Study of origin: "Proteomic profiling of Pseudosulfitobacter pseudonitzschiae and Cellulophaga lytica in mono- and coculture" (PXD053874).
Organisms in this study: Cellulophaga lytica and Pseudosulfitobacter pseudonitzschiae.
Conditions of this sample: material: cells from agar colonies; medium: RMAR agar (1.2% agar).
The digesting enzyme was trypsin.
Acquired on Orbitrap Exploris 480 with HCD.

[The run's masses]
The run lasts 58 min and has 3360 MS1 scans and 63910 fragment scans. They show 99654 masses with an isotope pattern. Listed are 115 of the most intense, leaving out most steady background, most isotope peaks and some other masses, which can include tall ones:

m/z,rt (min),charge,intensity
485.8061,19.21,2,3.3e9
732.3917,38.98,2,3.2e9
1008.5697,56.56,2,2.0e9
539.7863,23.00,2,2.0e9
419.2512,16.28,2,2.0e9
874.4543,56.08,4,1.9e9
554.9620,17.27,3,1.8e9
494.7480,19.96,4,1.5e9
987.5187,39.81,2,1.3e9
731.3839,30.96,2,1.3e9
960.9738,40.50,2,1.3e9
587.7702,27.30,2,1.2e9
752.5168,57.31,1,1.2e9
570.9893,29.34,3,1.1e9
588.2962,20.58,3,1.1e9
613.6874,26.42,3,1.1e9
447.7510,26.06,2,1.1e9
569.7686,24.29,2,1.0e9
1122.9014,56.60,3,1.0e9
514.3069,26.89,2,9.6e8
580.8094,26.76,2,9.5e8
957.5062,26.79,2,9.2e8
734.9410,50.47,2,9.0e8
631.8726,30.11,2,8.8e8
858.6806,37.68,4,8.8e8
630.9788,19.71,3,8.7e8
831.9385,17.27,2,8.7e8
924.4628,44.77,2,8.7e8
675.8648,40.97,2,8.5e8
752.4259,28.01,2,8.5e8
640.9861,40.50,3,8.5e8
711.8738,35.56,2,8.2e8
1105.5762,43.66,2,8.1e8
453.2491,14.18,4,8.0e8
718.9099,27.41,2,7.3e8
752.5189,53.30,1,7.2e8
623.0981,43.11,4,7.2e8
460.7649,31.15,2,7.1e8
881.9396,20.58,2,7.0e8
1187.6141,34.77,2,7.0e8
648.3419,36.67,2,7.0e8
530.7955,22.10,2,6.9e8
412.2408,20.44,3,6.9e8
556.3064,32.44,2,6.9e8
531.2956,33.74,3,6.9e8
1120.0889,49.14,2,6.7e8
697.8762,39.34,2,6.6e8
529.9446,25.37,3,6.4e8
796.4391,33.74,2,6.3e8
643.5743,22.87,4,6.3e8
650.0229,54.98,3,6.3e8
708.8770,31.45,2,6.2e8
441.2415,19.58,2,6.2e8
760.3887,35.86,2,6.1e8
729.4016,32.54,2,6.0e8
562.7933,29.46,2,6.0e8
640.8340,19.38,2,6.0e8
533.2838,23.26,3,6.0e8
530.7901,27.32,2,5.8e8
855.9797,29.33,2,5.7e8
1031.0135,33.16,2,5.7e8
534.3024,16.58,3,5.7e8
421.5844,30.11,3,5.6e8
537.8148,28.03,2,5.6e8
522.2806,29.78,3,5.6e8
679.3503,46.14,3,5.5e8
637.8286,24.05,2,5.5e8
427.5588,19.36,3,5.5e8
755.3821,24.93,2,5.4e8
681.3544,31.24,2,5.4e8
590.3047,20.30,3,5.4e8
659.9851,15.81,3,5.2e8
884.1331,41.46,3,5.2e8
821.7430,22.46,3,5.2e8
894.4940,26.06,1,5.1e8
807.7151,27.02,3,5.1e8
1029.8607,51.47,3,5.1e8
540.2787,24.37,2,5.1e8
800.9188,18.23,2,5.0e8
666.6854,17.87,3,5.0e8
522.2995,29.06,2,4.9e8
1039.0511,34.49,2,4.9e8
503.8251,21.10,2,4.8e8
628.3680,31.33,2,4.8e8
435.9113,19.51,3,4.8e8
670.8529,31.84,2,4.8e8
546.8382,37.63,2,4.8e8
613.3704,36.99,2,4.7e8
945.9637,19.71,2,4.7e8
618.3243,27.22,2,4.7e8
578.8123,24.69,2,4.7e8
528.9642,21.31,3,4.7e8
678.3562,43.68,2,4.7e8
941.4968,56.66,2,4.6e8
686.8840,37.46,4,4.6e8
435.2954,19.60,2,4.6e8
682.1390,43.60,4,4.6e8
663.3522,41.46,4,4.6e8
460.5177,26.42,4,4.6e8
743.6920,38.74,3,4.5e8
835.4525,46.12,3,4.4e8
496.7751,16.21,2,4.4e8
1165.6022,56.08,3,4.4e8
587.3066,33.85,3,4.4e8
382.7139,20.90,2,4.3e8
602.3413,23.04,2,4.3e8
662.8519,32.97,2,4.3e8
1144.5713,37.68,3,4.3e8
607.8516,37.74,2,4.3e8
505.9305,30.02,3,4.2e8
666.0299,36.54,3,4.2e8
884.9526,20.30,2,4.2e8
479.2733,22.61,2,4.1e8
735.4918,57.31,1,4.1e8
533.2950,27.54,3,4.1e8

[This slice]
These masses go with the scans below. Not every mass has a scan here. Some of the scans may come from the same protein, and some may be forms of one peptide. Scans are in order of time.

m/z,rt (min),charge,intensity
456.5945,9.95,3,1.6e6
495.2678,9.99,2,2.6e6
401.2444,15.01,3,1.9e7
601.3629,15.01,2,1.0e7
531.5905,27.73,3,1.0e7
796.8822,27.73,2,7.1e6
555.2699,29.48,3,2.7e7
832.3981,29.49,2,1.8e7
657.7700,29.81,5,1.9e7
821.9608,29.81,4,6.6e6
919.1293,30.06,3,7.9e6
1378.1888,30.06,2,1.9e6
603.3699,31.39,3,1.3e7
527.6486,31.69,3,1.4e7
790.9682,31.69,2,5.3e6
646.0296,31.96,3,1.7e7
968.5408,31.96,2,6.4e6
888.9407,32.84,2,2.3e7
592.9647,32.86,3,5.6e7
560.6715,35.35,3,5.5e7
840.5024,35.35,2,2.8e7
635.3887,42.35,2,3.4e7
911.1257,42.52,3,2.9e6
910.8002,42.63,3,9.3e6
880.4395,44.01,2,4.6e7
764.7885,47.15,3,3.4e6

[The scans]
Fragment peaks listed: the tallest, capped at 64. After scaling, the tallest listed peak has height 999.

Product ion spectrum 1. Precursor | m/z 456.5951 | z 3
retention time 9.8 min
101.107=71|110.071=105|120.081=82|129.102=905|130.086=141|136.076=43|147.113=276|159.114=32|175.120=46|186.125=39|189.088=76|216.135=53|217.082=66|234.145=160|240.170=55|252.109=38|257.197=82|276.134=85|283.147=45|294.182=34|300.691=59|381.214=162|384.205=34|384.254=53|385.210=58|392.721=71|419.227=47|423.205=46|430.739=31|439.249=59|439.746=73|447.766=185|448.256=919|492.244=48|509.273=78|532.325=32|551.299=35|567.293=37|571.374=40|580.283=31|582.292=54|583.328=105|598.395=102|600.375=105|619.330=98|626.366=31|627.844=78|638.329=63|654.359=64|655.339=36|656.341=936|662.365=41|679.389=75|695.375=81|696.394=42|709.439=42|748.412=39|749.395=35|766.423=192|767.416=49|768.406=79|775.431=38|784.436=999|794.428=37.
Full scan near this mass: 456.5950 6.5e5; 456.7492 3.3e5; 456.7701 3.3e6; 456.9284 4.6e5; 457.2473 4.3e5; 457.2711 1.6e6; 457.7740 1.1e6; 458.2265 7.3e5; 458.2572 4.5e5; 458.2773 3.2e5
ID: IDRPTANPDKIK
Chance of being right: 0.90
From: Translation initiation factor IF-2 (infB, F0RCH9)
Annotated peaks: 101.107: imm(K) | 129.102: y1-H2O | 130.086: y1-NH3 | 147.113: y1 | 300.691: y5²⁺ | 583.328: b5 | 600.375: y5 | 619.330: y11-NH3²⁺ | 626.366: a6 | 627.844: y11²⁺ | 654.359: b6 | 768.406: b7
Likely co-fragmented peptide: KKFQFSK, 2+, precursor 456.77. Ions: 234.145: y2 | 257.197: b2 | 381.214: y3 | 509.273: y4 | 532.325: b4 | 656.341: y5 | 766.423: b6 | 784.436: y6

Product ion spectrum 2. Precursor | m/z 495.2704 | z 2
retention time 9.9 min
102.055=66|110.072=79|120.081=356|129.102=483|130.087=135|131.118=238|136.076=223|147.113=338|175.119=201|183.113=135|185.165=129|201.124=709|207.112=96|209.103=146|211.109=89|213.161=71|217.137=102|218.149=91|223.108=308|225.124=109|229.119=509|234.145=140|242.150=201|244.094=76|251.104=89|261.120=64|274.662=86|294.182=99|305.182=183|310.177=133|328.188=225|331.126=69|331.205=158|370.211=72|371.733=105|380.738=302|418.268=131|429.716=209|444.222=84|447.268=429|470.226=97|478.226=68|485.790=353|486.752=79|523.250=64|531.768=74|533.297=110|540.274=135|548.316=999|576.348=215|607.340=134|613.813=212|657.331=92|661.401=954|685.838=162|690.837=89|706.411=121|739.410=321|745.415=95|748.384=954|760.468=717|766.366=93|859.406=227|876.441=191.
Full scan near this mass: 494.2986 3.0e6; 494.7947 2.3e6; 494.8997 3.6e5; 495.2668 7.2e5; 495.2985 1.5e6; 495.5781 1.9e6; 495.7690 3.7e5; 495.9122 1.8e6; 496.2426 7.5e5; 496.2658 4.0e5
ID: IQSQDISAK
Chance of being right: 0.98
From: Translation initiation factor IF-2 (infB, F0RCH9)
Annotated peaks: 129.102: y1-H2O | 130.087: y1-NH3 | 147.113: y1 | 201.124: y2-NH3 | 218.149: y2 | 225.124: b2-NH3 | 242.150: b2 | 305.182: y3 | 331.126: int SQD | 418.268: y4 | 429.716: y8-H2O²⁺ | 486.752: p-NH3²⁺ | 533.297: y5 | 748.384: y7 | 876.441: y8

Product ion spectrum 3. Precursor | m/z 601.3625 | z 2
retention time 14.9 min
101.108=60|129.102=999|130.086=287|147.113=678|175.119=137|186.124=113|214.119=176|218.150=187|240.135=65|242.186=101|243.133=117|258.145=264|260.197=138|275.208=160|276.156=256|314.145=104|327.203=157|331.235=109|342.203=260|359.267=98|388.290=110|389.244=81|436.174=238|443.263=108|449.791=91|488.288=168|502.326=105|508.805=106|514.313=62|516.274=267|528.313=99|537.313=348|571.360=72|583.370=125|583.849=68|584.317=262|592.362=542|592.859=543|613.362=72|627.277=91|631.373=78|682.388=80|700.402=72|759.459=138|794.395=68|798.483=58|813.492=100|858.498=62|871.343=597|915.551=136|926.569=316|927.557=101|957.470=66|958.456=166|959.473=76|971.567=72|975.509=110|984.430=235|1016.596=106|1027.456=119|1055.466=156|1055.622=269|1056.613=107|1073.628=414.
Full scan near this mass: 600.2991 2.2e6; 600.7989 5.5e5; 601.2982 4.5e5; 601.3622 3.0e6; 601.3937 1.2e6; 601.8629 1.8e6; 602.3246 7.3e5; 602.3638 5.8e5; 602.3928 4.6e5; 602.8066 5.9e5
ID: KGTGVKELLEK
Chance of being right: 0.99
From: Translation initiation factor IF-2 (infB, F0RCH9)
Annotated peaks: 101.108: a1 | 129.102: y1-H2O | 130.086: y1-NH3 | 147.113: y1 | 186.124: b2 | 258.145: y2-H2O | 276.156: y2 | 389.244: y3 | 443.263: b5 | 502.326: y4 | 508.805: y9²⁺ | 528.313: b10²⁺ | 537.313: y10²⁺ | 571.360: b6 | 592.362: p-H2O²⁺ | 592.859: p-NH3²⁺ | 613.362: y5-H2O | 631.373: y5 | 682.388: b7-H2O | 700.402: b7 | 759.459: y6 | 813.492: b8 | 915.551: y8 | 926.569: b9 | 1016.596: y9 | 1055.622: b10 | 1056.613: y10-NH3 | 1073.628: y10

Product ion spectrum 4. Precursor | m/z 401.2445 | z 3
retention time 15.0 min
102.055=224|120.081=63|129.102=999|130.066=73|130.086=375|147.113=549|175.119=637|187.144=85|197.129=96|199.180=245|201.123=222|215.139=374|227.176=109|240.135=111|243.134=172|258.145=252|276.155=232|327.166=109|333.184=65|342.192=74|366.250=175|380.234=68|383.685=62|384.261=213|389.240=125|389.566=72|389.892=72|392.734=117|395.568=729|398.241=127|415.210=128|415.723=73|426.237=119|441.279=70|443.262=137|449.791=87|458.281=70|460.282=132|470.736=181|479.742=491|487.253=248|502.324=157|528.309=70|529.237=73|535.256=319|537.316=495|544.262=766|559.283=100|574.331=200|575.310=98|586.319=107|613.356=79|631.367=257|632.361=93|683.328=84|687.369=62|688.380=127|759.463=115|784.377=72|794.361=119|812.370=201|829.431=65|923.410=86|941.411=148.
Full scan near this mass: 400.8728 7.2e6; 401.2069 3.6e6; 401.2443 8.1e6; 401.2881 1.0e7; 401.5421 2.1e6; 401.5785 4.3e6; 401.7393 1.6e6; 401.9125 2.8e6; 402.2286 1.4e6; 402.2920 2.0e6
Same neutral mass as scan 3, at another charge and at about the same time. The peaks in common include that scan's b10²⁺, y1, y2, y3, y4, y5, y6 and y10²⁺.
ID: KGTGVKELLEK
Chance of being right: 0.99
From: Translation initiation factor IF-2 (infB, F0RCH9)
Annotated peaks: 102.055: imm(E) | 129.102: y1-H2O | 130.086: y1-NH3 | 147.113: y1 | 258.145: y2-H2O | 276.155: y2 | 327.166: b4-NH3 | 342.192: b7-NH3²⁺ | 380.234: y6²⁺ | 389.240: y3 | 395.568: p-NH3³⁺ | 398.241: b8-H2O²⁺ | 426.237: b5-NH3 | 443.262: b5 | 458.281: y8²⁺ | 502.324: y4 | 528.309: b10²⁺ | 537.316: y10²⁺ | 613.356: y5-H2O | 631.367: y5 | 759.463: y6

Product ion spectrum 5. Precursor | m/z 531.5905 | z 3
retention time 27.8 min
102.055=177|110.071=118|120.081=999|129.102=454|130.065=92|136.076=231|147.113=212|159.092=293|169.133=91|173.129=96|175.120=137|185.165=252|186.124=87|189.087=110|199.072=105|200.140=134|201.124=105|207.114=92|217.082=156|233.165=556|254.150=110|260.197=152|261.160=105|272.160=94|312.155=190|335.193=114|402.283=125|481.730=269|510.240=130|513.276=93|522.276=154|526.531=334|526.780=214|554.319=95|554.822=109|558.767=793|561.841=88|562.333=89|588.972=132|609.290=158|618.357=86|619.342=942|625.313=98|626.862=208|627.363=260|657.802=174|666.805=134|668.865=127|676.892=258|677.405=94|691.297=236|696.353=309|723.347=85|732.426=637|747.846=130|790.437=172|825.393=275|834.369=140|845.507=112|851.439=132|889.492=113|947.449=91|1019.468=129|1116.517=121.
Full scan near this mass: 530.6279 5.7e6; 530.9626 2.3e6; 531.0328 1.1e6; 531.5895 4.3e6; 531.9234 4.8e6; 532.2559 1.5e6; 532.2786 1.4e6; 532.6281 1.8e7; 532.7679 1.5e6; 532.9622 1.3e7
ID: FLDTPGHEAFTAMR
Chance of being right: 0.99
From: Translation initiation factor IF-2 (infB, F0RCH9)
Annotated peaks: 102.055: imm(E) | 110.071: imm(H) | 120.081: imm(F) | 175.120: y1 | 233.165: a2 | 261.160: b2 | 481.730: y8²⁺ | 510.240: y9²⁺ | 558.767: y10²⁺ | 609.290: y11²⁺ | 625.313: y5 | 657.802: y12-H2O²⁺ | 666.805: y12²⁺ | 696.353: y6 | 723.347: y13²⁺ | 825.393: y7 | 1019.468: y9 | 1116.517: y10

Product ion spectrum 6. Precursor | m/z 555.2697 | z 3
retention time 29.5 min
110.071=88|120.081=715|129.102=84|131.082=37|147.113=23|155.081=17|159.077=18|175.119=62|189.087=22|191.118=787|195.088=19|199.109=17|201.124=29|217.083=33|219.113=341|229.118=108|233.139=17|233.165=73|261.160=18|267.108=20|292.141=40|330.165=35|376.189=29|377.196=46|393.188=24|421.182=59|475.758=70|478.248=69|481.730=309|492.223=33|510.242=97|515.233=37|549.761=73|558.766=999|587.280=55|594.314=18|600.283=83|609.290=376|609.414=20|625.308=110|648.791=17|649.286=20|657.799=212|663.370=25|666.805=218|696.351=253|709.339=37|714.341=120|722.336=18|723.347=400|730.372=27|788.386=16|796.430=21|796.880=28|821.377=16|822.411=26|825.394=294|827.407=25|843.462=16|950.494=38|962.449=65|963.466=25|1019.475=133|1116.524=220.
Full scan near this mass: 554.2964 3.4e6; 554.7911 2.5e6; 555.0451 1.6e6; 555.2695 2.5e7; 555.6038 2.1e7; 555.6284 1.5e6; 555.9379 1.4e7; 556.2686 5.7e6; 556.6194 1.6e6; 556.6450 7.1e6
Relative to scan 5, this peptide measures about 71.04 Da heavier. Shared peaks include scan 5's y8²⁺, y9, y9²⁺, y10, y10²⁺, y11²⁺, y12²⁺ and y13²⁺.
ID: AFLDTPGHEAFTAMR
Chance of being right: 0.99
From: Translation initiation factor IF-2 (infB, F0RCH9)
Annotated peaks: 110.071: imm(H) | 120.081: imm(F) | 155.081: int PG | 175.119: y1 | 189.087: int DT-CO | 191.118: a2 | 195.088: int GH | 199.109: int TP | 201.124: int LD-CO | 217.083: int DT | 219.113: b2 | 229.118: int LD | 233.165: int FL-CO | 261.160: int FL | 267.108: int HE | 292.141: int PGH | 330.165: int LDT | 376.189: int FLD | 377.196: y3 | 393.188: int TPGH | 421.182: int PGHE | 478.248: y4 | 481.730: y8²⁺ | 492.223: int PGHEA | 510.242: y9²⁺ | 549.761: y10-H2O²⁺ | 558.766: y10²⁺ | 600.283: y11-H2O²⁺ | 609.290: y11²⁺ | 625.308: y5 | 657.799: y12-H2O²⁺ | 666.805: y12²⁺ | 696.351: y6 | 714.341: y13-H2O²⁺ | 723.347: y13²⁺ | 796.880: y14²⁺ | 825.394: y7 | 962.449: y8 | 1019.475: y9 | 1116.524: y10

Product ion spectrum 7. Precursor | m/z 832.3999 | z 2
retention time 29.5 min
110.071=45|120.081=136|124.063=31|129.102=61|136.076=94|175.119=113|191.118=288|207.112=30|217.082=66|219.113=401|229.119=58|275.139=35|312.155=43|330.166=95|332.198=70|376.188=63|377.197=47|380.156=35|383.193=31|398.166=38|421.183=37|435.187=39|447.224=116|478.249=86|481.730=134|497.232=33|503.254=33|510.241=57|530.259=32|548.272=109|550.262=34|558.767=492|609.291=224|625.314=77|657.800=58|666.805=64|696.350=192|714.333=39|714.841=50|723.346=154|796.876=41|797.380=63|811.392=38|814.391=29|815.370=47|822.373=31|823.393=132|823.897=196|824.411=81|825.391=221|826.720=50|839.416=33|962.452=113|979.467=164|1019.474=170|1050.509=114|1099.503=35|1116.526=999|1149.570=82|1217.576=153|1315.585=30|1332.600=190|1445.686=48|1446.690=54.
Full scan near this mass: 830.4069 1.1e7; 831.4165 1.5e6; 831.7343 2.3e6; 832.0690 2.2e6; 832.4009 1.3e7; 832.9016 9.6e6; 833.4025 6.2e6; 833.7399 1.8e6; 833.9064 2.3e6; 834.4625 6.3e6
Same neutral mass as scan 6, at another charge and at about the same time. Shared peaks include scan 6's y9, y9²⁺, y10, y10²⁺, y11²⁺, y12²⁺, y13²⁺ and y14²⁺.
ID: AFLDTPGHEAFTAMR
Chance of being right: 0.99
From: Translation initiation factor IF-2 (infB, F0RCH9)
Annotated peaks: 110.071: imm(H) | 120.081: imm(F) | 175.119: y1 | 191.118: a2 | 217.082: int DT | 219.113: b2 | 229.119: int LD | 312.155: int LDT-H2O | 330.166: int LDT | 332.198: b3 | 376.188: int FLD | 377.197: y3 | 421.183: int PGHE | 447.224: b4 | 478.249: y4 | 481.730: y8²⁺ | 510.241: y9²⁺ | 530.259: b5-H2O | 548.272: b5 | 558.767: y10²⁺ | 609.291: y11²⁺ | 625.314: y5 | 657.800: y12-H2O²⁺ | 666.805: y12²⁺ | 696.350: y6 | 723.346: y13²⁺ | 796.876: y14²⁺ | 797.380: y14²⁺+i | 823.393: p-H2O²⁺ | 823.897: p-H2O²⁺+i | 825.391: y7 | 962.452: y8 | 1019.474: y9 | 1099.503: y10-NH3 | 1116.526: y10 | 1217.576: y11 | 1315.585: y12-NH3 | 1332.600: y12 | 1445.686: y13 | 1446.690: y13+i

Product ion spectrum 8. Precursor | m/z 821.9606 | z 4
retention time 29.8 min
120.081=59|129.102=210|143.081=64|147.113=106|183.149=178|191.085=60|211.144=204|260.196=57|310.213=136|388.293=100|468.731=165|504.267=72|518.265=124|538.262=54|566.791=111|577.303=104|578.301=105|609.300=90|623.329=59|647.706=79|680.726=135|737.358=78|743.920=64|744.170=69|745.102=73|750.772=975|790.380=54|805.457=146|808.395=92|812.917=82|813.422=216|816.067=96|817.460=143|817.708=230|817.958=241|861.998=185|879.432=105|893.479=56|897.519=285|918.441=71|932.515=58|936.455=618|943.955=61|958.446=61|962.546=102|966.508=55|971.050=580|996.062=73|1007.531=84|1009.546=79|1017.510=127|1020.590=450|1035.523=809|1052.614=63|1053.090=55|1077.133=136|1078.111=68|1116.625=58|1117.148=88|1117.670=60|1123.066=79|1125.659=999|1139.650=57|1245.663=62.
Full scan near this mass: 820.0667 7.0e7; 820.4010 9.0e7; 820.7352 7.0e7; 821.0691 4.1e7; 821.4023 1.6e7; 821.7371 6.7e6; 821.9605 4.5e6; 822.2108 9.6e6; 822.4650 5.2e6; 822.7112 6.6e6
ID: EAISHAQAAGVPIVFAINKIDRPTANPDKIK
Chance of being right: 0.99
From: Translation initiation factor IF-2 (infB, F0RCH9)
Annotated peaks: 120.081: imm(F) | 129.102: y1-H2O | 143.081: int AA | 147.113: y1 | 183.149: int PI-CO | 211.144: int PI | 260.196: y2 | 310.213: int VPI | 388.293: y3 | 468.731: b10²⁺ | 518.265: b11²⁺ | 538.262: b5 | 566.791: b12²⁺ | 609.300: b6 | 623.329: b13²⁺ | 647.706: y17³⁺ | 680.726: y18³⁺ | 737.358: b7 | 750.772: y20³⁺ | 790.380: b8-H2O | 805.457: y14²⁺ | 808.395: b8 | 817.460: p-H2O⁴⁺ | 817.708: p-NH3⁴⁺ | 817.958: p-NH3⁴⁺+i | 861.998: y15²⁺ | 879.432: b9 | 897.519: y16²⁺ | 918.441: b10-H2O | 936.455: b10 | 962.546: y17-NH3²⁺ | 966.508: b28³⁺ | 971.050: y17²⁺ | 1007.531: a11 | 1017.510: b11-H2O | 1020.590: y18²⁺ | 1035.523: b11 | 1077.133: y19²⁺ | 1117.148: y20-NH3²⁺ | 1125.659: y20²⁺ | 1139.650: y10 | 1245.663: b13

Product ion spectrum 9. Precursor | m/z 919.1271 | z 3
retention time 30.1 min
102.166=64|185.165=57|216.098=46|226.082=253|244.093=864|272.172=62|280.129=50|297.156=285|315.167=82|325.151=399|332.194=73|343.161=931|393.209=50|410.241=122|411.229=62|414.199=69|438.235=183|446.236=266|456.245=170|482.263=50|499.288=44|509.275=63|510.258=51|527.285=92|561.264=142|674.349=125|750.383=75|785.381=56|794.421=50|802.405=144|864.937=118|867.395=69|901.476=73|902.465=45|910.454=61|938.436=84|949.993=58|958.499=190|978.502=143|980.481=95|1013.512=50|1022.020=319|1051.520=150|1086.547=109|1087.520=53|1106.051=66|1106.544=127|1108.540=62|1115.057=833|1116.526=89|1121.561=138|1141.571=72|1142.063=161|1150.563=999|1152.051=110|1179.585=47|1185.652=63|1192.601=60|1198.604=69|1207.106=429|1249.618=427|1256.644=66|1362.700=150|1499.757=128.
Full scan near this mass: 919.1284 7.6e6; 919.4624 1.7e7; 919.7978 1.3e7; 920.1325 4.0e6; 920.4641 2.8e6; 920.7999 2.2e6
ID: ENVIAGESGGITQHIGAYGVQLDNGQK
Chance of being right: 0.99
From: Translation initiation factor IF-2 (infB, F0RCH9)
Annotated peaks: 216.098: a2 | 226.082: b2-H2O | 244.093: b2 | 315.167: a3 | 325.151: b3-H2O | 332.194: y3 | 343.161: b3 | 438.235: b4-H2O | 446.236: y4 | 456.245: b4 | 499.288: a5 | 509.275: b5-H2O | 510.258: b5-NH3 | 527.285: b5 | 561.264: y5 | 674.349: y6 | 750.383: y14²⁺ | 785.381: y7-NH3 | 802.405: y7 | 864.937: y16²⁺ | 901.476: y8 | 949.993: y18²⁺ | 958.499: y9 | 978.502: y19²⁺ | 1013.512: y20-NH3²⁺ | 1022.020: y20²⁺ | 1086.547: y21²⁺ | 1106.051: y22-H2O²⁺ | 1106.544: y22-NH3²⁺ | 1115.057: y22²⁺ | 1121.561: y10 | 1141.571: y23-H2O²⁺ | 1142.063: y23-NH3²⁺ | 1150.563: y23²⁺ | 1192.601: y11 | 1198.604: y24-NH3²⁺ | 1207.106: y24²⁺ | 1249.618: y12 | 1256.644: y25²⁺ | 1362.700: y13 | 1499.757: y14

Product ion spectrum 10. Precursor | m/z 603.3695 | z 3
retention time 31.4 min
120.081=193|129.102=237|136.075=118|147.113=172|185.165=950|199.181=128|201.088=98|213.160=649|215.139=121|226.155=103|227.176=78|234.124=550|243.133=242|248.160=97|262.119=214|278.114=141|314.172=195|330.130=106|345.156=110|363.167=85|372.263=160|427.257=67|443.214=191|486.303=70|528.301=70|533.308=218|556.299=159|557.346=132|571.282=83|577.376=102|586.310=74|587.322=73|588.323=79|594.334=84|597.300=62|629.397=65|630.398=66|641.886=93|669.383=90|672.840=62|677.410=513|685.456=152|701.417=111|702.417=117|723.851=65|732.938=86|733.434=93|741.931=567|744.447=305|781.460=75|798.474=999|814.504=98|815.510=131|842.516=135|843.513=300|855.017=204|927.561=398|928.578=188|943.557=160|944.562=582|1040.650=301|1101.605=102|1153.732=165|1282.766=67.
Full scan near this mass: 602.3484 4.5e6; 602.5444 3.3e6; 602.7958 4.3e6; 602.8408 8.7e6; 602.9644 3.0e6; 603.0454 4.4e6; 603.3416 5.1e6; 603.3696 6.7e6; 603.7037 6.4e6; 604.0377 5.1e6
ID: VLLEAELLELKANPKK
Chance of being right: 0.99
From: Translation initiation factor IF-2 (infB, F0RCH9)
Annotated peaks: 129.102: y1-H2O | 147.113: y1 | 185.165: a2 | 199.181: int LL-CO | 201.088: int EA | 213.160: b2 | 215.139: int LE-CO | 226.155: int PK | 227.176: int LL | 243.133: int LE | 314.172: int LEA | 330.130: int EAE | 372.263: y3 | 427.257: int LLEA | 443.214: int LEAE | 486.303: y4 | 557.346: y5 | 577.376: y10²⁺ | 641.886: y11²⁺ | 677.410: y12²⁺ | 741.931: y13²⁺ | 798.474: y14²⁺ | 855.017: y15²⁺ | 927.561: y8 | 1040.650: y9 | 1153.732: y10 | 1282.766: y11
Likely co-fragmented peptide: NFTVNANALLK, 2+, precursor 602.84. Ions: 262.119: b2 | 363.167: b3 | 629.397: y6 | 842.516: y8 | 943.557: y9

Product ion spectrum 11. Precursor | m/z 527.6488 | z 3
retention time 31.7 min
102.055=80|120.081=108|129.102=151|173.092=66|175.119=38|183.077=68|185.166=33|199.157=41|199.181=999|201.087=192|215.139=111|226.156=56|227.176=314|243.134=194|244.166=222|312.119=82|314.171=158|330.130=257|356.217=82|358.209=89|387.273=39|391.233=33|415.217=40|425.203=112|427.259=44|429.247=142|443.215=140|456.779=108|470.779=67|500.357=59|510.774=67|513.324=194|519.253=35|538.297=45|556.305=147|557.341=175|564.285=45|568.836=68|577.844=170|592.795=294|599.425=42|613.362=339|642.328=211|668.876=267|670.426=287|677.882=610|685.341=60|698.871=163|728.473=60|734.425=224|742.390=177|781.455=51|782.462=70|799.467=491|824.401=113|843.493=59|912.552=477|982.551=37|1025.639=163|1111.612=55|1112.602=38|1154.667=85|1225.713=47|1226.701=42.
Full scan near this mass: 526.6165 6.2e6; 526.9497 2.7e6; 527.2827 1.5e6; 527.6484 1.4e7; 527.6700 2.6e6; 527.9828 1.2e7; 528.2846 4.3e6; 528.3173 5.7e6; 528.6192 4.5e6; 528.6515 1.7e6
ID: LLEAELLELKANPK
Chance of being right: 0.99
From: Translation initiation factor IF-2 (infB, F0RCH9)
Annotated peaks: 102.055: imm(E) | 129.102: y1-H2O | 173.092: int EA-CO | 183.077: int EA-H2O | 199.181: a2 | 201.087: int EA | 215.139: int LE-CO | 226.156: y2-H2O | 227.176: b2 | 243.134: int LE | 244.166: y2 | 312.119: int EAE-H2O | 314.171: int LEA | 330.130: int EAE | 356.217: b3 | 358.209: y3 | 391.233: y7-H2O²⁺ | 427.259: b4 | 429.247: y4 | 443.215: int LEAE | 456.779: y8²⁺ | 513.324: y9²⁺ | 556.305: b5 | 557.341: y5 | 568.836: y10-H2O²⁺ | 577.844: y10²⁺ | 613.362: y11²⁺ | 668.876: y12-H2O²⁺ | 670.426: y6 | 677.882: y12²⁺ | 734.425: y13²⁺ | 781.455: y7-H2O | 782.462: b7 | 799.467: y7 | 912.552: y8 | 1025.639: y9 | 1225.713: y11

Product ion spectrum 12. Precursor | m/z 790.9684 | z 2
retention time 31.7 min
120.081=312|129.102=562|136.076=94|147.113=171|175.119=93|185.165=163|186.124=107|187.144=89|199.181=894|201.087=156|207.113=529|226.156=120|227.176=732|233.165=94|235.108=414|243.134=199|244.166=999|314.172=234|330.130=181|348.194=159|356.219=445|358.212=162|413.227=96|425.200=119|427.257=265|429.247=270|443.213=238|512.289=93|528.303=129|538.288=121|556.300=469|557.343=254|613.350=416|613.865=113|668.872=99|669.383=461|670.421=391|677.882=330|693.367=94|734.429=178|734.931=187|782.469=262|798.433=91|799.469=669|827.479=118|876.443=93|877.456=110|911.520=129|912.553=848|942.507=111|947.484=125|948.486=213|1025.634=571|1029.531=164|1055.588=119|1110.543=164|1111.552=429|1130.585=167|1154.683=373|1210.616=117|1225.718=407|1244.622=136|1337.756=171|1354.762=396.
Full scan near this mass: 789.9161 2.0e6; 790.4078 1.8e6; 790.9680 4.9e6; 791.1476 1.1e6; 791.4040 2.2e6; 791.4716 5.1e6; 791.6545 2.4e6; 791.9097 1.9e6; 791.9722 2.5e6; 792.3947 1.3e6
Same neutral mass as scan 11, in a different charge state and at about the same time. The peaks in common include scan 11's y5, y6, y7, y8, y9, y11, y12²⁺ and y13²⁺.
ID: LLEAELLELKANPK
Chance of being right: 0.99
From: Translation initiation factor IF-2 (infB, F0RCH9)
Annotated peaks: 129.102: y1-H2O | 147.113: y1 | 199.181: a2 | 201.087: int EA | 226.156: y2-H2O | 227.176: b2 | 243.134: int LE | 244.166: y2 | 314.172: int LEA | 330.130: int EAE | 356.219: b3 | 358.212: y3 | 427.257: b4 | 429.247: y4 | 443.213: int LEAE | 528.303: a5 | 538.288: b5-H2O | 556.300: b5 | 557.343: y5 | 668.872: y12-H2O²⁺ | 669.383: b6 | 670.421: y6 | 677.882: y12²⁺ | 734.429: y13²⁺ | 734.931: y13²⁺+i | 782.469: b7 | 799.469: y7 | 911.520: b8 | 912.553: y8 | 1025.634: y9 | 1154.683: y10 | 1225.718: y11 | 1337.756: b12 | 1354.762: y12

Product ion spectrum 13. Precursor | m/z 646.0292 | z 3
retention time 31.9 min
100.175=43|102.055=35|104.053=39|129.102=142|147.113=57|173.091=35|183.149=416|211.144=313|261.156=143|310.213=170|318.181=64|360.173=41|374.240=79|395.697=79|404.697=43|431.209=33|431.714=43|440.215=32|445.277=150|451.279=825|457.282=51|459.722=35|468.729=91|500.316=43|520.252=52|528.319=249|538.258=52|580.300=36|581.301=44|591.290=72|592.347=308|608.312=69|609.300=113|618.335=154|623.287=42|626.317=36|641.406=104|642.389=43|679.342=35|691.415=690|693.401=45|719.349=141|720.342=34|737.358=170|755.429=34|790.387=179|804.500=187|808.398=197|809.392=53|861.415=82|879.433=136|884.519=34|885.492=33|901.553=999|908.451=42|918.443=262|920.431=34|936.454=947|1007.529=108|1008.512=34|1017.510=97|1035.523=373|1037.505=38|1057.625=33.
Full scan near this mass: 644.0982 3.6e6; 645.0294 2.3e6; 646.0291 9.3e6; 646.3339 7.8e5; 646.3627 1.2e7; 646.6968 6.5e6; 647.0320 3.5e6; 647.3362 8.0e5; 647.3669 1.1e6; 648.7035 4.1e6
Compared with scan 8, the neutral mass is about 1348.75 Da lighter. The peaks in common include that scan's b6, b7, b8, b9, b10, b10²⁺, b11 and y1. Shifted by that mass, divided by the ion's charge: scan 8's y20²⁺ to 451.279 (y8²⁺ here).
ID: EAISHAQAAGVPIVFAINK
Chance of being right: 0.99
From: Translation initiation factor IF-2 (infB, F0RCH9)
Annotated peaks: 102.055: a1 | 129.102: y1-H2O | 147.113: y1 | 173.091: a2 | 183.149: int PI-CO | 211.144: int PI | 261.156: y2 | 310.213: int VPI | 318.181: int VFA | 360.173: b7-H2O²⁺ | 374.240: y3 | 395.697: b8-H2O²⁺ | 404.697: b8²⁺ | 431.209: b9-H2O²⁺ | 440.215: b9²⁺ | 445.277: y4 | 451.279: y8²⁺ | 457.282: int PIVF | 459.722: b10-H2O²⁺ | 468.729: b10²⁺ | 520.252: b5-H2O | 528.319: int PIVFA | 538.258: b5 | 581.301: a6 | 591.290: b6-H2O | 592.347: y5 | 609.300: b6 | 641.406: int PIVFAI | 691.415: y6 | 719.349: b7-H2O | 737.358: b7 | 790.387: b8-H2O | 804.500: y7 | 808.398: b8 | 861.415: b9-H2O | 879.433: b9 | 884.519: y8-NH3 | 901.553: y8 | 918.443: b10-H2O | 936.454: b10 | 1007.529: a11 | 1017.510: b11-H2O | 1035.523: b11

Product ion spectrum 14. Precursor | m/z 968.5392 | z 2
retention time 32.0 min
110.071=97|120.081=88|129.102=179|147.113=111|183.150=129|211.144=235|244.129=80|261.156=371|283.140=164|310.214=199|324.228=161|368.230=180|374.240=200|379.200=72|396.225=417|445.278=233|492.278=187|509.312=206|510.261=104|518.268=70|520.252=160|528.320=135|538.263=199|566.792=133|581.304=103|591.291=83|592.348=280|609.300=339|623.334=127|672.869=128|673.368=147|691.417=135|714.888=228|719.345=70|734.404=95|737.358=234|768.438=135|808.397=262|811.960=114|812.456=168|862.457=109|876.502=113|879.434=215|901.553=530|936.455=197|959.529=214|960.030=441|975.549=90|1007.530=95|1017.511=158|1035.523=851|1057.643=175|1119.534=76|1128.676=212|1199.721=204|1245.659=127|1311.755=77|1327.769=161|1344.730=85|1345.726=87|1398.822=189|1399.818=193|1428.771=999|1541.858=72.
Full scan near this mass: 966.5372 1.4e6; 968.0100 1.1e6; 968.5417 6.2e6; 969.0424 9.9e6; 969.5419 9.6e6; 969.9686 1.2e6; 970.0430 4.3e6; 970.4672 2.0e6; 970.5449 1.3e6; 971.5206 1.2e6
Same neutral mass as scan 13, in a different charge state and at about the same time. The peaks in common include scan 13's b11, y1, y2, y3, y4, y5, y6 and y8.
ID: EAISHAQAAGVPIVFAINK
Chance of being right: 0.99
From: Translation initiation factor IF-2 (infB, F0RCH9)
Annotated peaks: 110.071: imm(H) | 120.081: imm(F) | 129.102: y1-H2O | 147.113: y1 | 183.150: int PI-CO | 211.144: int PI | 244.129: y2-NH3 | 261.156: y2 | 310.214: int VPI | 374.240: y3 | 445.278: y4 | 518.268: b11²⁺ | 520.252: b5-H2O | 528.320: int PIVFA | 538.263: b5 | 566.792: b12²⁺ | 581.304: a6 | 591.291: b6-H2O | 592.348: y5 | 609.300: b6 | 623.334: b13²⁺ | 672.869: b14²⁺ | 673.368: b14²⁺+i | 691.417: y6 | 719.345: b7-H2O | 737.358: b7 | 768.438: y15²⁺ | 808.397: b8 | 811.960: y16²⁺ | 812.456: y16²⁺+i | 879.434: b9 | 901.553: y8 | 936.455: b10 | 959.529: p-H2O²⁺ | 960.030: p-NH3²⁺ | 1007.530: a11 | 1017.511: b11-H2O | 1035.523: b11 | 1057.643: y10 | 1128.676: y11 | 1199.721: y12 | 1245.659: b13 | 1327.769: y13 | 1344.730: b14 | 1345.726: b14+i | 1398.822: y14 | 1399.818: y14+i

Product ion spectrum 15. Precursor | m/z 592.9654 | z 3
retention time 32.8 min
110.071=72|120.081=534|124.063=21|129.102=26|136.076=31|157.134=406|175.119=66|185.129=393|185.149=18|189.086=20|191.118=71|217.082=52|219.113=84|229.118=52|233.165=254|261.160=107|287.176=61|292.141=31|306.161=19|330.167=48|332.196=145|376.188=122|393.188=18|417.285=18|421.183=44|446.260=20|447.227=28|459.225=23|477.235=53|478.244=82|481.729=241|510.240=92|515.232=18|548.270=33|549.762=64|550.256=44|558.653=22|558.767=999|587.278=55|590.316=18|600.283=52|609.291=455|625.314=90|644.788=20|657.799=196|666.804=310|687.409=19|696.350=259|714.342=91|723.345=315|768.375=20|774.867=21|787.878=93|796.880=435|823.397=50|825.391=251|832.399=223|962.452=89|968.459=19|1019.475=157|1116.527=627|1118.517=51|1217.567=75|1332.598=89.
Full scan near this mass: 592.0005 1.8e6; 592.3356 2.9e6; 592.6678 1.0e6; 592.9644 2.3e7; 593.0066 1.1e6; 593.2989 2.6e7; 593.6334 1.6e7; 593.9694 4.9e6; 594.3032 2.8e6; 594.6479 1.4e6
Relative to scan 6, this peptide measures about 113.09 Da heavier. The peaks in common include scan 6's y9, y9²⁺, y10, y10²⁺, y11²⁺, y12²⁺, y13²⁺ and y14²⁺. Shifted by that mass: scan 6's b2 to 332.196 (b3 here).
ID: IAFLDTPGHEAFTAMR
Chance of being right: 0.99
From: Translation initiation factor IF-2 (infB, F0RCH9)
Annotated peaks: 110.071: imm(H) | 120.081: imm(F) | 157.134: a2 | 175.119: y1 | 185.129: b2 | 189.086: int DT-CO | 191.118: int AF-CO | 217.082: int DT | 219.113: int AF | 229.118: int LD | 233.165: int FL-CO | 261.160: int FL | 292.141: int PGH | 306.161: y2 | 330.167: int LDT | 332.196: b3 | 376.188: int FLD | 393.188: int TPGH | 421.183: int PGHE | 447.227: int AFLD | 477.235: int FLDT | 478.244: y4 | 481.729: y8²⁺ | 510.240: y9²⁺ | 549.762: y10-H2O²⁺ | 550.256: y10-NH3²⁺ | 558.767: y10²⁺ | 600.283: y11-H2O²⁺ | 609.291: y11²⁺ | 625.314: y5 | 657.799: y12-H2O²⁺ | 666.804: y12²⁺ | 696.350: y6 | 714.342: y13-H2O²⁺ | 723.345: y13²⁺ | 787.878: y14-H2O²⁺ | 796.880: y14²⁺ | 823.397: y15-H2O²⁺ | 825.391: y7 | 832.399: y15²⁺ | 962.452: y8 | 1019.475: y9 | 1116.527: y10 | 1217.567: y11 | 1332.598: y12

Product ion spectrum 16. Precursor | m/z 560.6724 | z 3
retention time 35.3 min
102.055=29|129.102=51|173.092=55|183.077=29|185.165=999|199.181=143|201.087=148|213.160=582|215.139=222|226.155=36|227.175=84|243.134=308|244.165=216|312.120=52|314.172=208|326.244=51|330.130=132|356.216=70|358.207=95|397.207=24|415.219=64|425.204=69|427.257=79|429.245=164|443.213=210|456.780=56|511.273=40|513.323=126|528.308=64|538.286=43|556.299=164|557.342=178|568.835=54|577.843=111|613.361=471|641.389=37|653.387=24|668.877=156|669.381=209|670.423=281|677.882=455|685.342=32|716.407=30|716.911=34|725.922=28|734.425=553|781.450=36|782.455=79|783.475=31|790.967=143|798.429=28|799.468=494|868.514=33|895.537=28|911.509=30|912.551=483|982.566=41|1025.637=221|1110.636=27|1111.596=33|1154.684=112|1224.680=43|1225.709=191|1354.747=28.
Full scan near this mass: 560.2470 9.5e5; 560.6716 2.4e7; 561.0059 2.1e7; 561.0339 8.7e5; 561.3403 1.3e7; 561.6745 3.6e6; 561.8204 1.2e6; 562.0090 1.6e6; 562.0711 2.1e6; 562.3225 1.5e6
Against scan 11, the neutral mass is about 99.07 Da heavier. Shared peaks include that scan's y8²⁺, y9, y9²⁺, y10²⁺, y11, y11²⁺, y12²⁺ and y13²⁺. Shifted by that mass: that scan's b2 to 326.244 (b3 here).
ID: VLLEAELLELKANPK
Chance of being right: 0.99
From: Translation initiation factor IF-2 (infB, F0RCH9)
Annotated peaks: 102.055: imm(E) | 129.102: y1-H2O | 173.092: int EA-CO | 183.077: int EA-H2O | 185.165: a2 | 199.181: int LL-CO | 201.087: int EA | 213.160: b2 | 215.139: int LE-CO | 226.155: y2-H2O | 227.175: int LL | 243.134: int LE | 244.165: y2 | 312.120: int EAE-H2O | 314.172: int LEA | 326.244: b3 | 330.130: int EAE | 356.216: int LLE | 358.207: y3 | 427.257: int LLEA | 429.245: y4 | 443.213: int LEAE | 456.780: y8²⁺ | 513.323: y9²⁺ | 557.342: y5 | 568.835: y10-H2O²⁺ | 577.843: y10²⁺ | 613.361: y11²⁺ | 668.877: y12-H2O²⁺ | 669.381: y12-H2O²⁺+i | 670.423: y6 | 677.882: y12²⁺ | 734.425: y13²⁺ | 781.450: y7-H2O | 790.967: y14²⁺ | 799.468: y7 | 912.551: y8 | 1025.637: y9 | 1154.684: y10 | 1225.709: y11 | 1354.747: y12

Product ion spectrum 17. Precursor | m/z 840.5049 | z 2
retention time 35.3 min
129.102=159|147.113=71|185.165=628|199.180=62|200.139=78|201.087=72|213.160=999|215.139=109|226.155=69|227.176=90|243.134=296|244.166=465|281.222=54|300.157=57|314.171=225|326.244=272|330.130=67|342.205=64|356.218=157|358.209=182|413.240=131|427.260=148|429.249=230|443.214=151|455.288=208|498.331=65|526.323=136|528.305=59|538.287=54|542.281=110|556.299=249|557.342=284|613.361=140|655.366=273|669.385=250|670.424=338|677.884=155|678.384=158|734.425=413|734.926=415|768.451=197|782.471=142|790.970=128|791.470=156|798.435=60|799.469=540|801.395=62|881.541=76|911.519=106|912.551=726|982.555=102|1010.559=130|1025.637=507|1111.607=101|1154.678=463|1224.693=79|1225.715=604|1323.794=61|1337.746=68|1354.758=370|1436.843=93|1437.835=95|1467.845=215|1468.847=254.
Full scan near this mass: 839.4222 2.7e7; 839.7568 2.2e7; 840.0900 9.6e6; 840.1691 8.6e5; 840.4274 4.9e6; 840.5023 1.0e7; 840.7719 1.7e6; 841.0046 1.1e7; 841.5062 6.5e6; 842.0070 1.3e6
Same neutral mass as scan 16, at another charge and at about the same time. Shared peaks include scan 16's y9, y10, y11, y11²⁺, y12, y12²⁺, y13²⁺ and y14²⁺.
ID: VLLEAELLELKANPK
Chance of being right: 0.99
From: Translation initiation factor IF-2 (infB, F0RCH9)
Annotated peaks: 129.102: y1-H2O | 147.113: y1 | 185.165: a2 | 199.180: int LL-CO | 200.139: int KA | 201.087: int EA | 213.160: b2 | 215.139: int LE-CO | 226.155: y2-H2O | 227.176: int LL | 243.134: int LE | 244.166: y2 | 314.171: int LEA | 326.244: b3 | 330.130: int EAE | 356.218: int LLE | 358.209: y3 | 429.249: y4 | 443.214: int LEAE | 455.288: b4 | 498.331: a5 | 526.323: b5 | 557.342: y5 | 613.361: y11²⁺ | 655.366: b6 | 670.424: y6 | 677.884: y12²⁺ | 678.384: y12²⁺+i | 734.425: y13²⁺ | 734.926: y13²⁺+i | 768.451: b7 | 790.970: y14²⁺ | 791.470: y14²⁺+i | 799.469: y7 | 881.541: b8 | 912.551: y8 | 1025.637: y9 | 1154.678: y10 | 1225.715: y11 | 1354.758: y12 | 1436.843: b13 | 1437.835: b13+i | 1467.845: y13 | 1468.847: y13+i

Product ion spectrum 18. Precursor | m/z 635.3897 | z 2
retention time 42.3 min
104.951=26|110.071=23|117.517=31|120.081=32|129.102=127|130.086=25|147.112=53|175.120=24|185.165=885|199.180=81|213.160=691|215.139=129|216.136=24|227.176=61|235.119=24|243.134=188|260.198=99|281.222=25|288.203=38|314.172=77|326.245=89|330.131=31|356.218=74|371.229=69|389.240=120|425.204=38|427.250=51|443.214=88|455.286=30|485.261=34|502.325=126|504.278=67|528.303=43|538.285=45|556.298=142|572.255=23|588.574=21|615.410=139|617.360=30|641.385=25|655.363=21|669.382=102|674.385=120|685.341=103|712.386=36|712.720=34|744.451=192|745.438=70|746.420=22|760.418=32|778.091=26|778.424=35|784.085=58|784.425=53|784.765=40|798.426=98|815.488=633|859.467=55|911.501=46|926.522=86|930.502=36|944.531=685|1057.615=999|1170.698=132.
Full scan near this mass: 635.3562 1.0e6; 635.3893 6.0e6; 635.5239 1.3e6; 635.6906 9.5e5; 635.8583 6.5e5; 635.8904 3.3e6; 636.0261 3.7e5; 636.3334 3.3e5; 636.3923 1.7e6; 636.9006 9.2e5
Relative to scan 17, the neutral mass is about 410.23 Da lighter. The peaks in common include scan 17's b2, b3, b4, b6 and y1. Moved by the same mass: scan 17's y6 to 260.198 (y2 here), y7 to 389.240 (y3 here), y8 to 502.325 (y4 here), y9 to 615.410 (y5 here), y10 to 744.451 (y6 here).
ID: VLLEAELLELK
Chance of being right: 0.99
From: Translation initiation factor IF-2 (infB, F0RCH9)
Annotated peaks: 129.102: y1-H2O | 130.086: y1-NH3 | 147.112: y1 | 185.165: a2 | 199.180: int LL-CO | 213.160: b2 | 215.139: int LE-CO | 227.176: int LL | 243.134: int LE | 260.198: y2 | 314.172: int LEA | 326.245: b3 | 330.131: int EAE | 356.218: int LLE | 371.229: y3-H2O | 389.240: y3 | 443.214: int LEAE | 455.286: b4 | 485.261: int ELLE | 502.325: y4 | 615.410: y5 | 655.363: b6 | 744.451: y6 | 815.488: y7 | 926.522: y8-H2O | 944.531: y8 | 1057.615: y9 | 1170.698: y10

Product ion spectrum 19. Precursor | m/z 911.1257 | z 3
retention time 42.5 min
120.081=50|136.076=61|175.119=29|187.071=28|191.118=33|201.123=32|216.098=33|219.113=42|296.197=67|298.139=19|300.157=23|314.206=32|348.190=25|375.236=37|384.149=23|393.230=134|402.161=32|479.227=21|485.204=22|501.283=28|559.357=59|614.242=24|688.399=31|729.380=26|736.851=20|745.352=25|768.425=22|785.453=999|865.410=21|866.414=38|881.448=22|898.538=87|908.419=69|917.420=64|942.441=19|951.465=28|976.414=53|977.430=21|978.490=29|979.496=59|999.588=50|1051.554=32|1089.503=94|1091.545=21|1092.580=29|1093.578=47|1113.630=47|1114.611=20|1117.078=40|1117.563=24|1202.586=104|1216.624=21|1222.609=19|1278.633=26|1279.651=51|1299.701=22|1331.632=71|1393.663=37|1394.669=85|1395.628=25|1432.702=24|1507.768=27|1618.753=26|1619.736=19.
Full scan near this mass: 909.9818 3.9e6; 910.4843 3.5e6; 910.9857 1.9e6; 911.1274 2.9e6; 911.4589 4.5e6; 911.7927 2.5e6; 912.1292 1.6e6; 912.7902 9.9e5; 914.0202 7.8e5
ID: no peptide assigned

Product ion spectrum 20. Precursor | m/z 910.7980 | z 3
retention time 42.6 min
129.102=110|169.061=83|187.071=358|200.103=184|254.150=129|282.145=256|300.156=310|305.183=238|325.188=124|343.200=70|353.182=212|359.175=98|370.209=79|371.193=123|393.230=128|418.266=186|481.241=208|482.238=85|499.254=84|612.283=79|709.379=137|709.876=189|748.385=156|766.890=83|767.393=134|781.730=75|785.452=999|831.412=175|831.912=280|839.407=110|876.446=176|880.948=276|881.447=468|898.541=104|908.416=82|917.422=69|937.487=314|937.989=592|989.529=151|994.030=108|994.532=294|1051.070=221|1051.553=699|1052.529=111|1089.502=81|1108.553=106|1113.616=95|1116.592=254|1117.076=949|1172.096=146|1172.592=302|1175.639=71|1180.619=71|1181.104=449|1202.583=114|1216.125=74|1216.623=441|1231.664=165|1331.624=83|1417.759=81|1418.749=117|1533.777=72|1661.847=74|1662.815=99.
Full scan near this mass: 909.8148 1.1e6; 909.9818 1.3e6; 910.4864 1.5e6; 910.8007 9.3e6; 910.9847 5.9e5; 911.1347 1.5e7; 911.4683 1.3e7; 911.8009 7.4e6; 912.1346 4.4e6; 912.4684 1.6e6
Against scan 2, this peptide measures about 1740.85 Da heavier. The peaks in common include that scan's y3, y4, y7 and y8.
ID: EGLAQMNLLVEDWGGKIQSQDISAK
Chance of being right: 0.99
From: Translation initiation factor IF-2 (infB, F0RCH9)
Annotated peaks: 129.102: y1-H2O | 169.061: b2-H2O | 187.071: b2 | 200.103: int AQ | 282.145: b3-H2O | 300.156: b3 | 305.183: y3 | 343.200: a4 | 353.182: b4-H2O | 359.175: int MNL | 370.209: int GLAQ | 371.193: b4 | 418.266: y4 | 481.241: b5-H2O | 499.254: b5 | 612.283: b6-H2O | 709.379: y13²⁺ | 709.876: y13²⁺+i | 748.385: y7 | 766.890: y14²⁺ | 767.393: y14²⁺+i | 831.412: y15²⁺ | 831.912: y15²⁺+i | 839.407: b8-H2O | 876.446: y8 | 880.948: y16²⁺ | 881.447: y16²⁺+i | 937.487: y17²⁺ | 937.989: y17²⁺+i | 989.529: y9 | 994.030: y18²⁺ | 1051.553: b10-H2O | 1172.096: y21-NH3²⁺ | 1172.592: y21-NH3²⁺+i | 1216.125: y22²⁺ | 1231.664: y12 | 1417.759: y13

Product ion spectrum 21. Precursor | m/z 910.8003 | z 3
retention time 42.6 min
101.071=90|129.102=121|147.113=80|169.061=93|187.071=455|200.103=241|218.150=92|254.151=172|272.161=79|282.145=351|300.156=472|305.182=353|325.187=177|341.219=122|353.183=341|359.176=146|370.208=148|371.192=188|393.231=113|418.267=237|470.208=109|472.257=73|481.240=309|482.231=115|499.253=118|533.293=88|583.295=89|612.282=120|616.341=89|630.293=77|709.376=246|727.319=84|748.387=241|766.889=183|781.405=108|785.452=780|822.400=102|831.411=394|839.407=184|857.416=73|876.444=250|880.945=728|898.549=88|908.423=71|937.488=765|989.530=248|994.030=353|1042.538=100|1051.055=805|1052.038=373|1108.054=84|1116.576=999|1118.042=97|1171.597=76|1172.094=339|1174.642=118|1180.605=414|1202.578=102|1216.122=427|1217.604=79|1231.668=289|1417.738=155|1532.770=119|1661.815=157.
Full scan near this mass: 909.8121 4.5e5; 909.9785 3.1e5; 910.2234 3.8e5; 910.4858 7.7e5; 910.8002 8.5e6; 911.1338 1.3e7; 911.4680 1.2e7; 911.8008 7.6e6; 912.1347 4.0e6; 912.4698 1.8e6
The same precursor as scan 20 and at about the same time. Recurring here: scan 20's y13, y13²⁺, y14²⁺, y15²⁺, y16²⁺, y17²⁺, y18²⁺ and y22²⁺.
ID: EGLAQMNLLVEDWGGKIQSQDISAK
Chance of being right: 0.99
From: Translation initiation factor IF-2 (infB, F0RCH9)
Annotated peaks: 101.071: imm(Q) | 129.102: y1-H2O | 147.113: y1 | 169.061: b2-H2O | 187.071: b2 | 200.103: int AQ | 218.150: y2 | 272.161: a3 | 282.145: b3-H2O | 300.156: b3 | 305.182: y3 | 341.219: int NLL | 353.183: b4-H2O | 359.176: int MNL | 370.208: int GLAQ | 371.192: b4 | 418.267: y4 | 472.257: int MNLL | 481.240: b5-H2O | 499.253: b5 | 533.293: y5 | 612.282: b6-H2O | 616.341: y12²⁺ | 630.293: b6 | 709.376: y13²⁺ | 748.387: y7 | 766.889: y14²⁺ | 822.400: y15-H2O²⁺ | 831.411: y15²⁺ | 839.407: b8-H2O | 857.416: b8 | 876.444: y8 | 880.945: y16²⁺ | 937.488: y17²⁺ | 989.530: y9 | 994.030: y18²⁺ | 1042.538: y19-NH3²⁺ | 1051.055: y19²⁺ | 1108.054: y20-NH3²⁺ | 1116.576: y20²⁺ | 1171.597: y21-H2O²⁺ | 1172.094: y21-NH3²⁺ | 1174.642: y11 | 1180.605: y21²⁺ | 1216.122: y22²⁺ | 1231.668: y12 | 1417.738: y13 | 1532.770: y14 | 1661.815: y15

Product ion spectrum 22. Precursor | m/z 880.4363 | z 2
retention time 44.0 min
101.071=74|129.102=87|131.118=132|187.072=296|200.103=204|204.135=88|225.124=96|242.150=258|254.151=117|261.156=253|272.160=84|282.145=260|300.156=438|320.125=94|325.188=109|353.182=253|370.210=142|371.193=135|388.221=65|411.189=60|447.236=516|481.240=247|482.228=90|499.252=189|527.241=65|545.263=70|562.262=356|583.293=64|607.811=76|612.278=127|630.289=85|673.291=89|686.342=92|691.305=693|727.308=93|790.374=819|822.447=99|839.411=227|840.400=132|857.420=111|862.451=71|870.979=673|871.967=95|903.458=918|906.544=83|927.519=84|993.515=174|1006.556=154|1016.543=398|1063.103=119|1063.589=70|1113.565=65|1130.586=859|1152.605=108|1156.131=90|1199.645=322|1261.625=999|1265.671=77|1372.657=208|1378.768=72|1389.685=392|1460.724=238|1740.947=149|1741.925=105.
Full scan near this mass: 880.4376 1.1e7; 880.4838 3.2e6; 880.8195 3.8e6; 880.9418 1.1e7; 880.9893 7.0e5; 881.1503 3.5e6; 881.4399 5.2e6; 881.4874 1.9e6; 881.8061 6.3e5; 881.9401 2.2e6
Relative to scan 20, this peptide measures about 970.51 Da lighter. The peaks in common include scan 20's b2, b3, b4 and b5. Moved by the same mass: scan 20's y12 to 261.156 (y3 here), y13 to 447.236 (y4 here).
ID: EGLAQMNLLVEDWGGK
Chance of being right: 0.99
From: Translation initiation factor IF-2 (infB, F0RCH9)
Annotated peaks: 101.071: imm(Q) | 129.102: y1-H2O | 187.072: b2 | 200.103: int AQ | 204.135: y2 | 242.150: int GLA | 261.156: y3 | 272.160: a3 | 282.145: b3-H2O | 300.156: b3 | 353.182: b4-H2O | 370.210: int GLAQ | 371.193: b4 | 447.236: y4 | 481.240: b5-H2O | 482.228: b5-NH3 | 499.252: b5 | 562.262: y5 | 612.278: b6-H2O | 630.289: b6 | 673.291: y6-H2O | 686.342: y12-H2O²⁺ | 691.305: y6 | 727.308: b7-NH3 | 790.374: y7 | 839.411: b8-H2O | 840.400: b8-NH3 | 857.420: b8 | 903.458: y8 | 1016.543: y9 | 1113.565: y10-NH3 | 1130.586: y10 | 1261.625: y11 | 1372.657: y12-NH3 | 1389.685: y12 | 1460.724: y13

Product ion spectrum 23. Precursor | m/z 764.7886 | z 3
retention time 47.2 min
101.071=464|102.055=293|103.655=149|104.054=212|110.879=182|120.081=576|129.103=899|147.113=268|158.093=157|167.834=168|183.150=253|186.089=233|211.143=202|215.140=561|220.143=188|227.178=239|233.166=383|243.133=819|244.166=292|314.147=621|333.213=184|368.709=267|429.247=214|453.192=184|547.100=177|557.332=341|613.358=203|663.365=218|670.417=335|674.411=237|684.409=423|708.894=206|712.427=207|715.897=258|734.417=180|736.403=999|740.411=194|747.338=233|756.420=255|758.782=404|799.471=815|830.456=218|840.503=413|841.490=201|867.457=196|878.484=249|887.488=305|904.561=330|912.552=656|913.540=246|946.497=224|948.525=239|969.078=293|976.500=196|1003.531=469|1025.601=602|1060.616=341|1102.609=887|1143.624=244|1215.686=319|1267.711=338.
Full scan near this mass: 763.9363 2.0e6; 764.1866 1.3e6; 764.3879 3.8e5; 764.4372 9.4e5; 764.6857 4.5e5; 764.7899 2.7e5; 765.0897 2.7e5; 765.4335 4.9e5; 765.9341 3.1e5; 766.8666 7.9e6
Against scan 16, the neutral mass is about 612.35 Da heavier. Recurring here: that scan's y2, y4, y5, y6, y7, y8 and y13²⁺.
ID: ELLEKVLLEAELLELKANPK
Chance of being right: 0.99
From: Translation initiation factor IF-2 (infB, F0RCH9)
Annotated peaks: 102.055: a1 | 129.103: y1-H2O | 147.113: y1 | 215.140: a2 | 243.133: b2 | 244.166: y2 | 429.247: y4 | 557.332: y5 | 613.358: b5 | 670.417: y6 | 712.427: b6 | 734.417: y13²⁺ | 758.782: p-H2O³⁺ | 799.471: y7 | 840.503: y15²⁺ | 904.561: y16²⁺ | 912.552: y8 | 969.078: y17²⁺ | 1025.601: y18²⁺ | 1267.711: b11

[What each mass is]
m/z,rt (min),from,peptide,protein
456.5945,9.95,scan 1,IDRPTANPDKIK,infB
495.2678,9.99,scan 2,IQSQDISAK,infB
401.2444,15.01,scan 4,KGTGVKELLEK,infB
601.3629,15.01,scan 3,KGTGVKELLEK,infB
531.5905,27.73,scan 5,FLDTPGHEAFTAMR,infB
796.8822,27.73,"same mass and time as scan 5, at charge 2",FLDTPGHEAFTAMR,infB
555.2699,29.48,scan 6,AFLDTPGHEAFTAMR,infB
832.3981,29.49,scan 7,AFLDTPGHEAFTAMR,infB
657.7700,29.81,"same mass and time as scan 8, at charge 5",EAISHAQAAGVPIVFAINKIDRPTANPDKIK,infB
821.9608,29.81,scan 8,EAISHAQAAGVPIVFAINKIDRPTANPDKIK,infB
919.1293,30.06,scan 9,ENVIAGESGGITQHIGAYGVQLDNGQK,infB
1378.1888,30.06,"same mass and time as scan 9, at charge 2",ENVIAGESGGITQHIGAYGVQLDNGQK,infB
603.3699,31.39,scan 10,VLLEAELLELKANPKK,infB
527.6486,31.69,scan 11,LLEAELLELKANPK,infB
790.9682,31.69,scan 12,LLEAELLELKANPK,infB
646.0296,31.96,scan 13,EAISHAQAAGVPIVFAINK,infB
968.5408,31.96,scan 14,EAISHAQAAGVPIVFAINK,infB
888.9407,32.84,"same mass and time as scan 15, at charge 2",IAFLDTPGHEAFTAMR,infB
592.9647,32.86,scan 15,IAFLDTPGHEAFTAMR,infB
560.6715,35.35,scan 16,VLLEAELLELKANPK,infB
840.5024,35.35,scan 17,VLLEAELLELKANPK,infB
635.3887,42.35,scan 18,VLLEAELLELK,infB
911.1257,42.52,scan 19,unknown,-
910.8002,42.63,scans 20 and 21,EGLAQMNLLVEDWGGKIQSQDISAK,infB
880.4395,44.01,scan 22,EGLAQMNLLVEDWGGK,infB
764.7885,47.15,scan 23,ELLEKVLLEAELLELKANPK,infB

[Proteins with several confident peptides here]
- Scans 1, 2, 3, 4, 5, 6, 7, 8, 9, 10, 11, 12, 13, 14, 15, 16, 17, 18, 20, 21, 22 and 23: 16 peptides of Translation initiation factor IF-2 (infB, F0RCH9). These scans cover residues 470-512 and 538-620 of its 947 residues.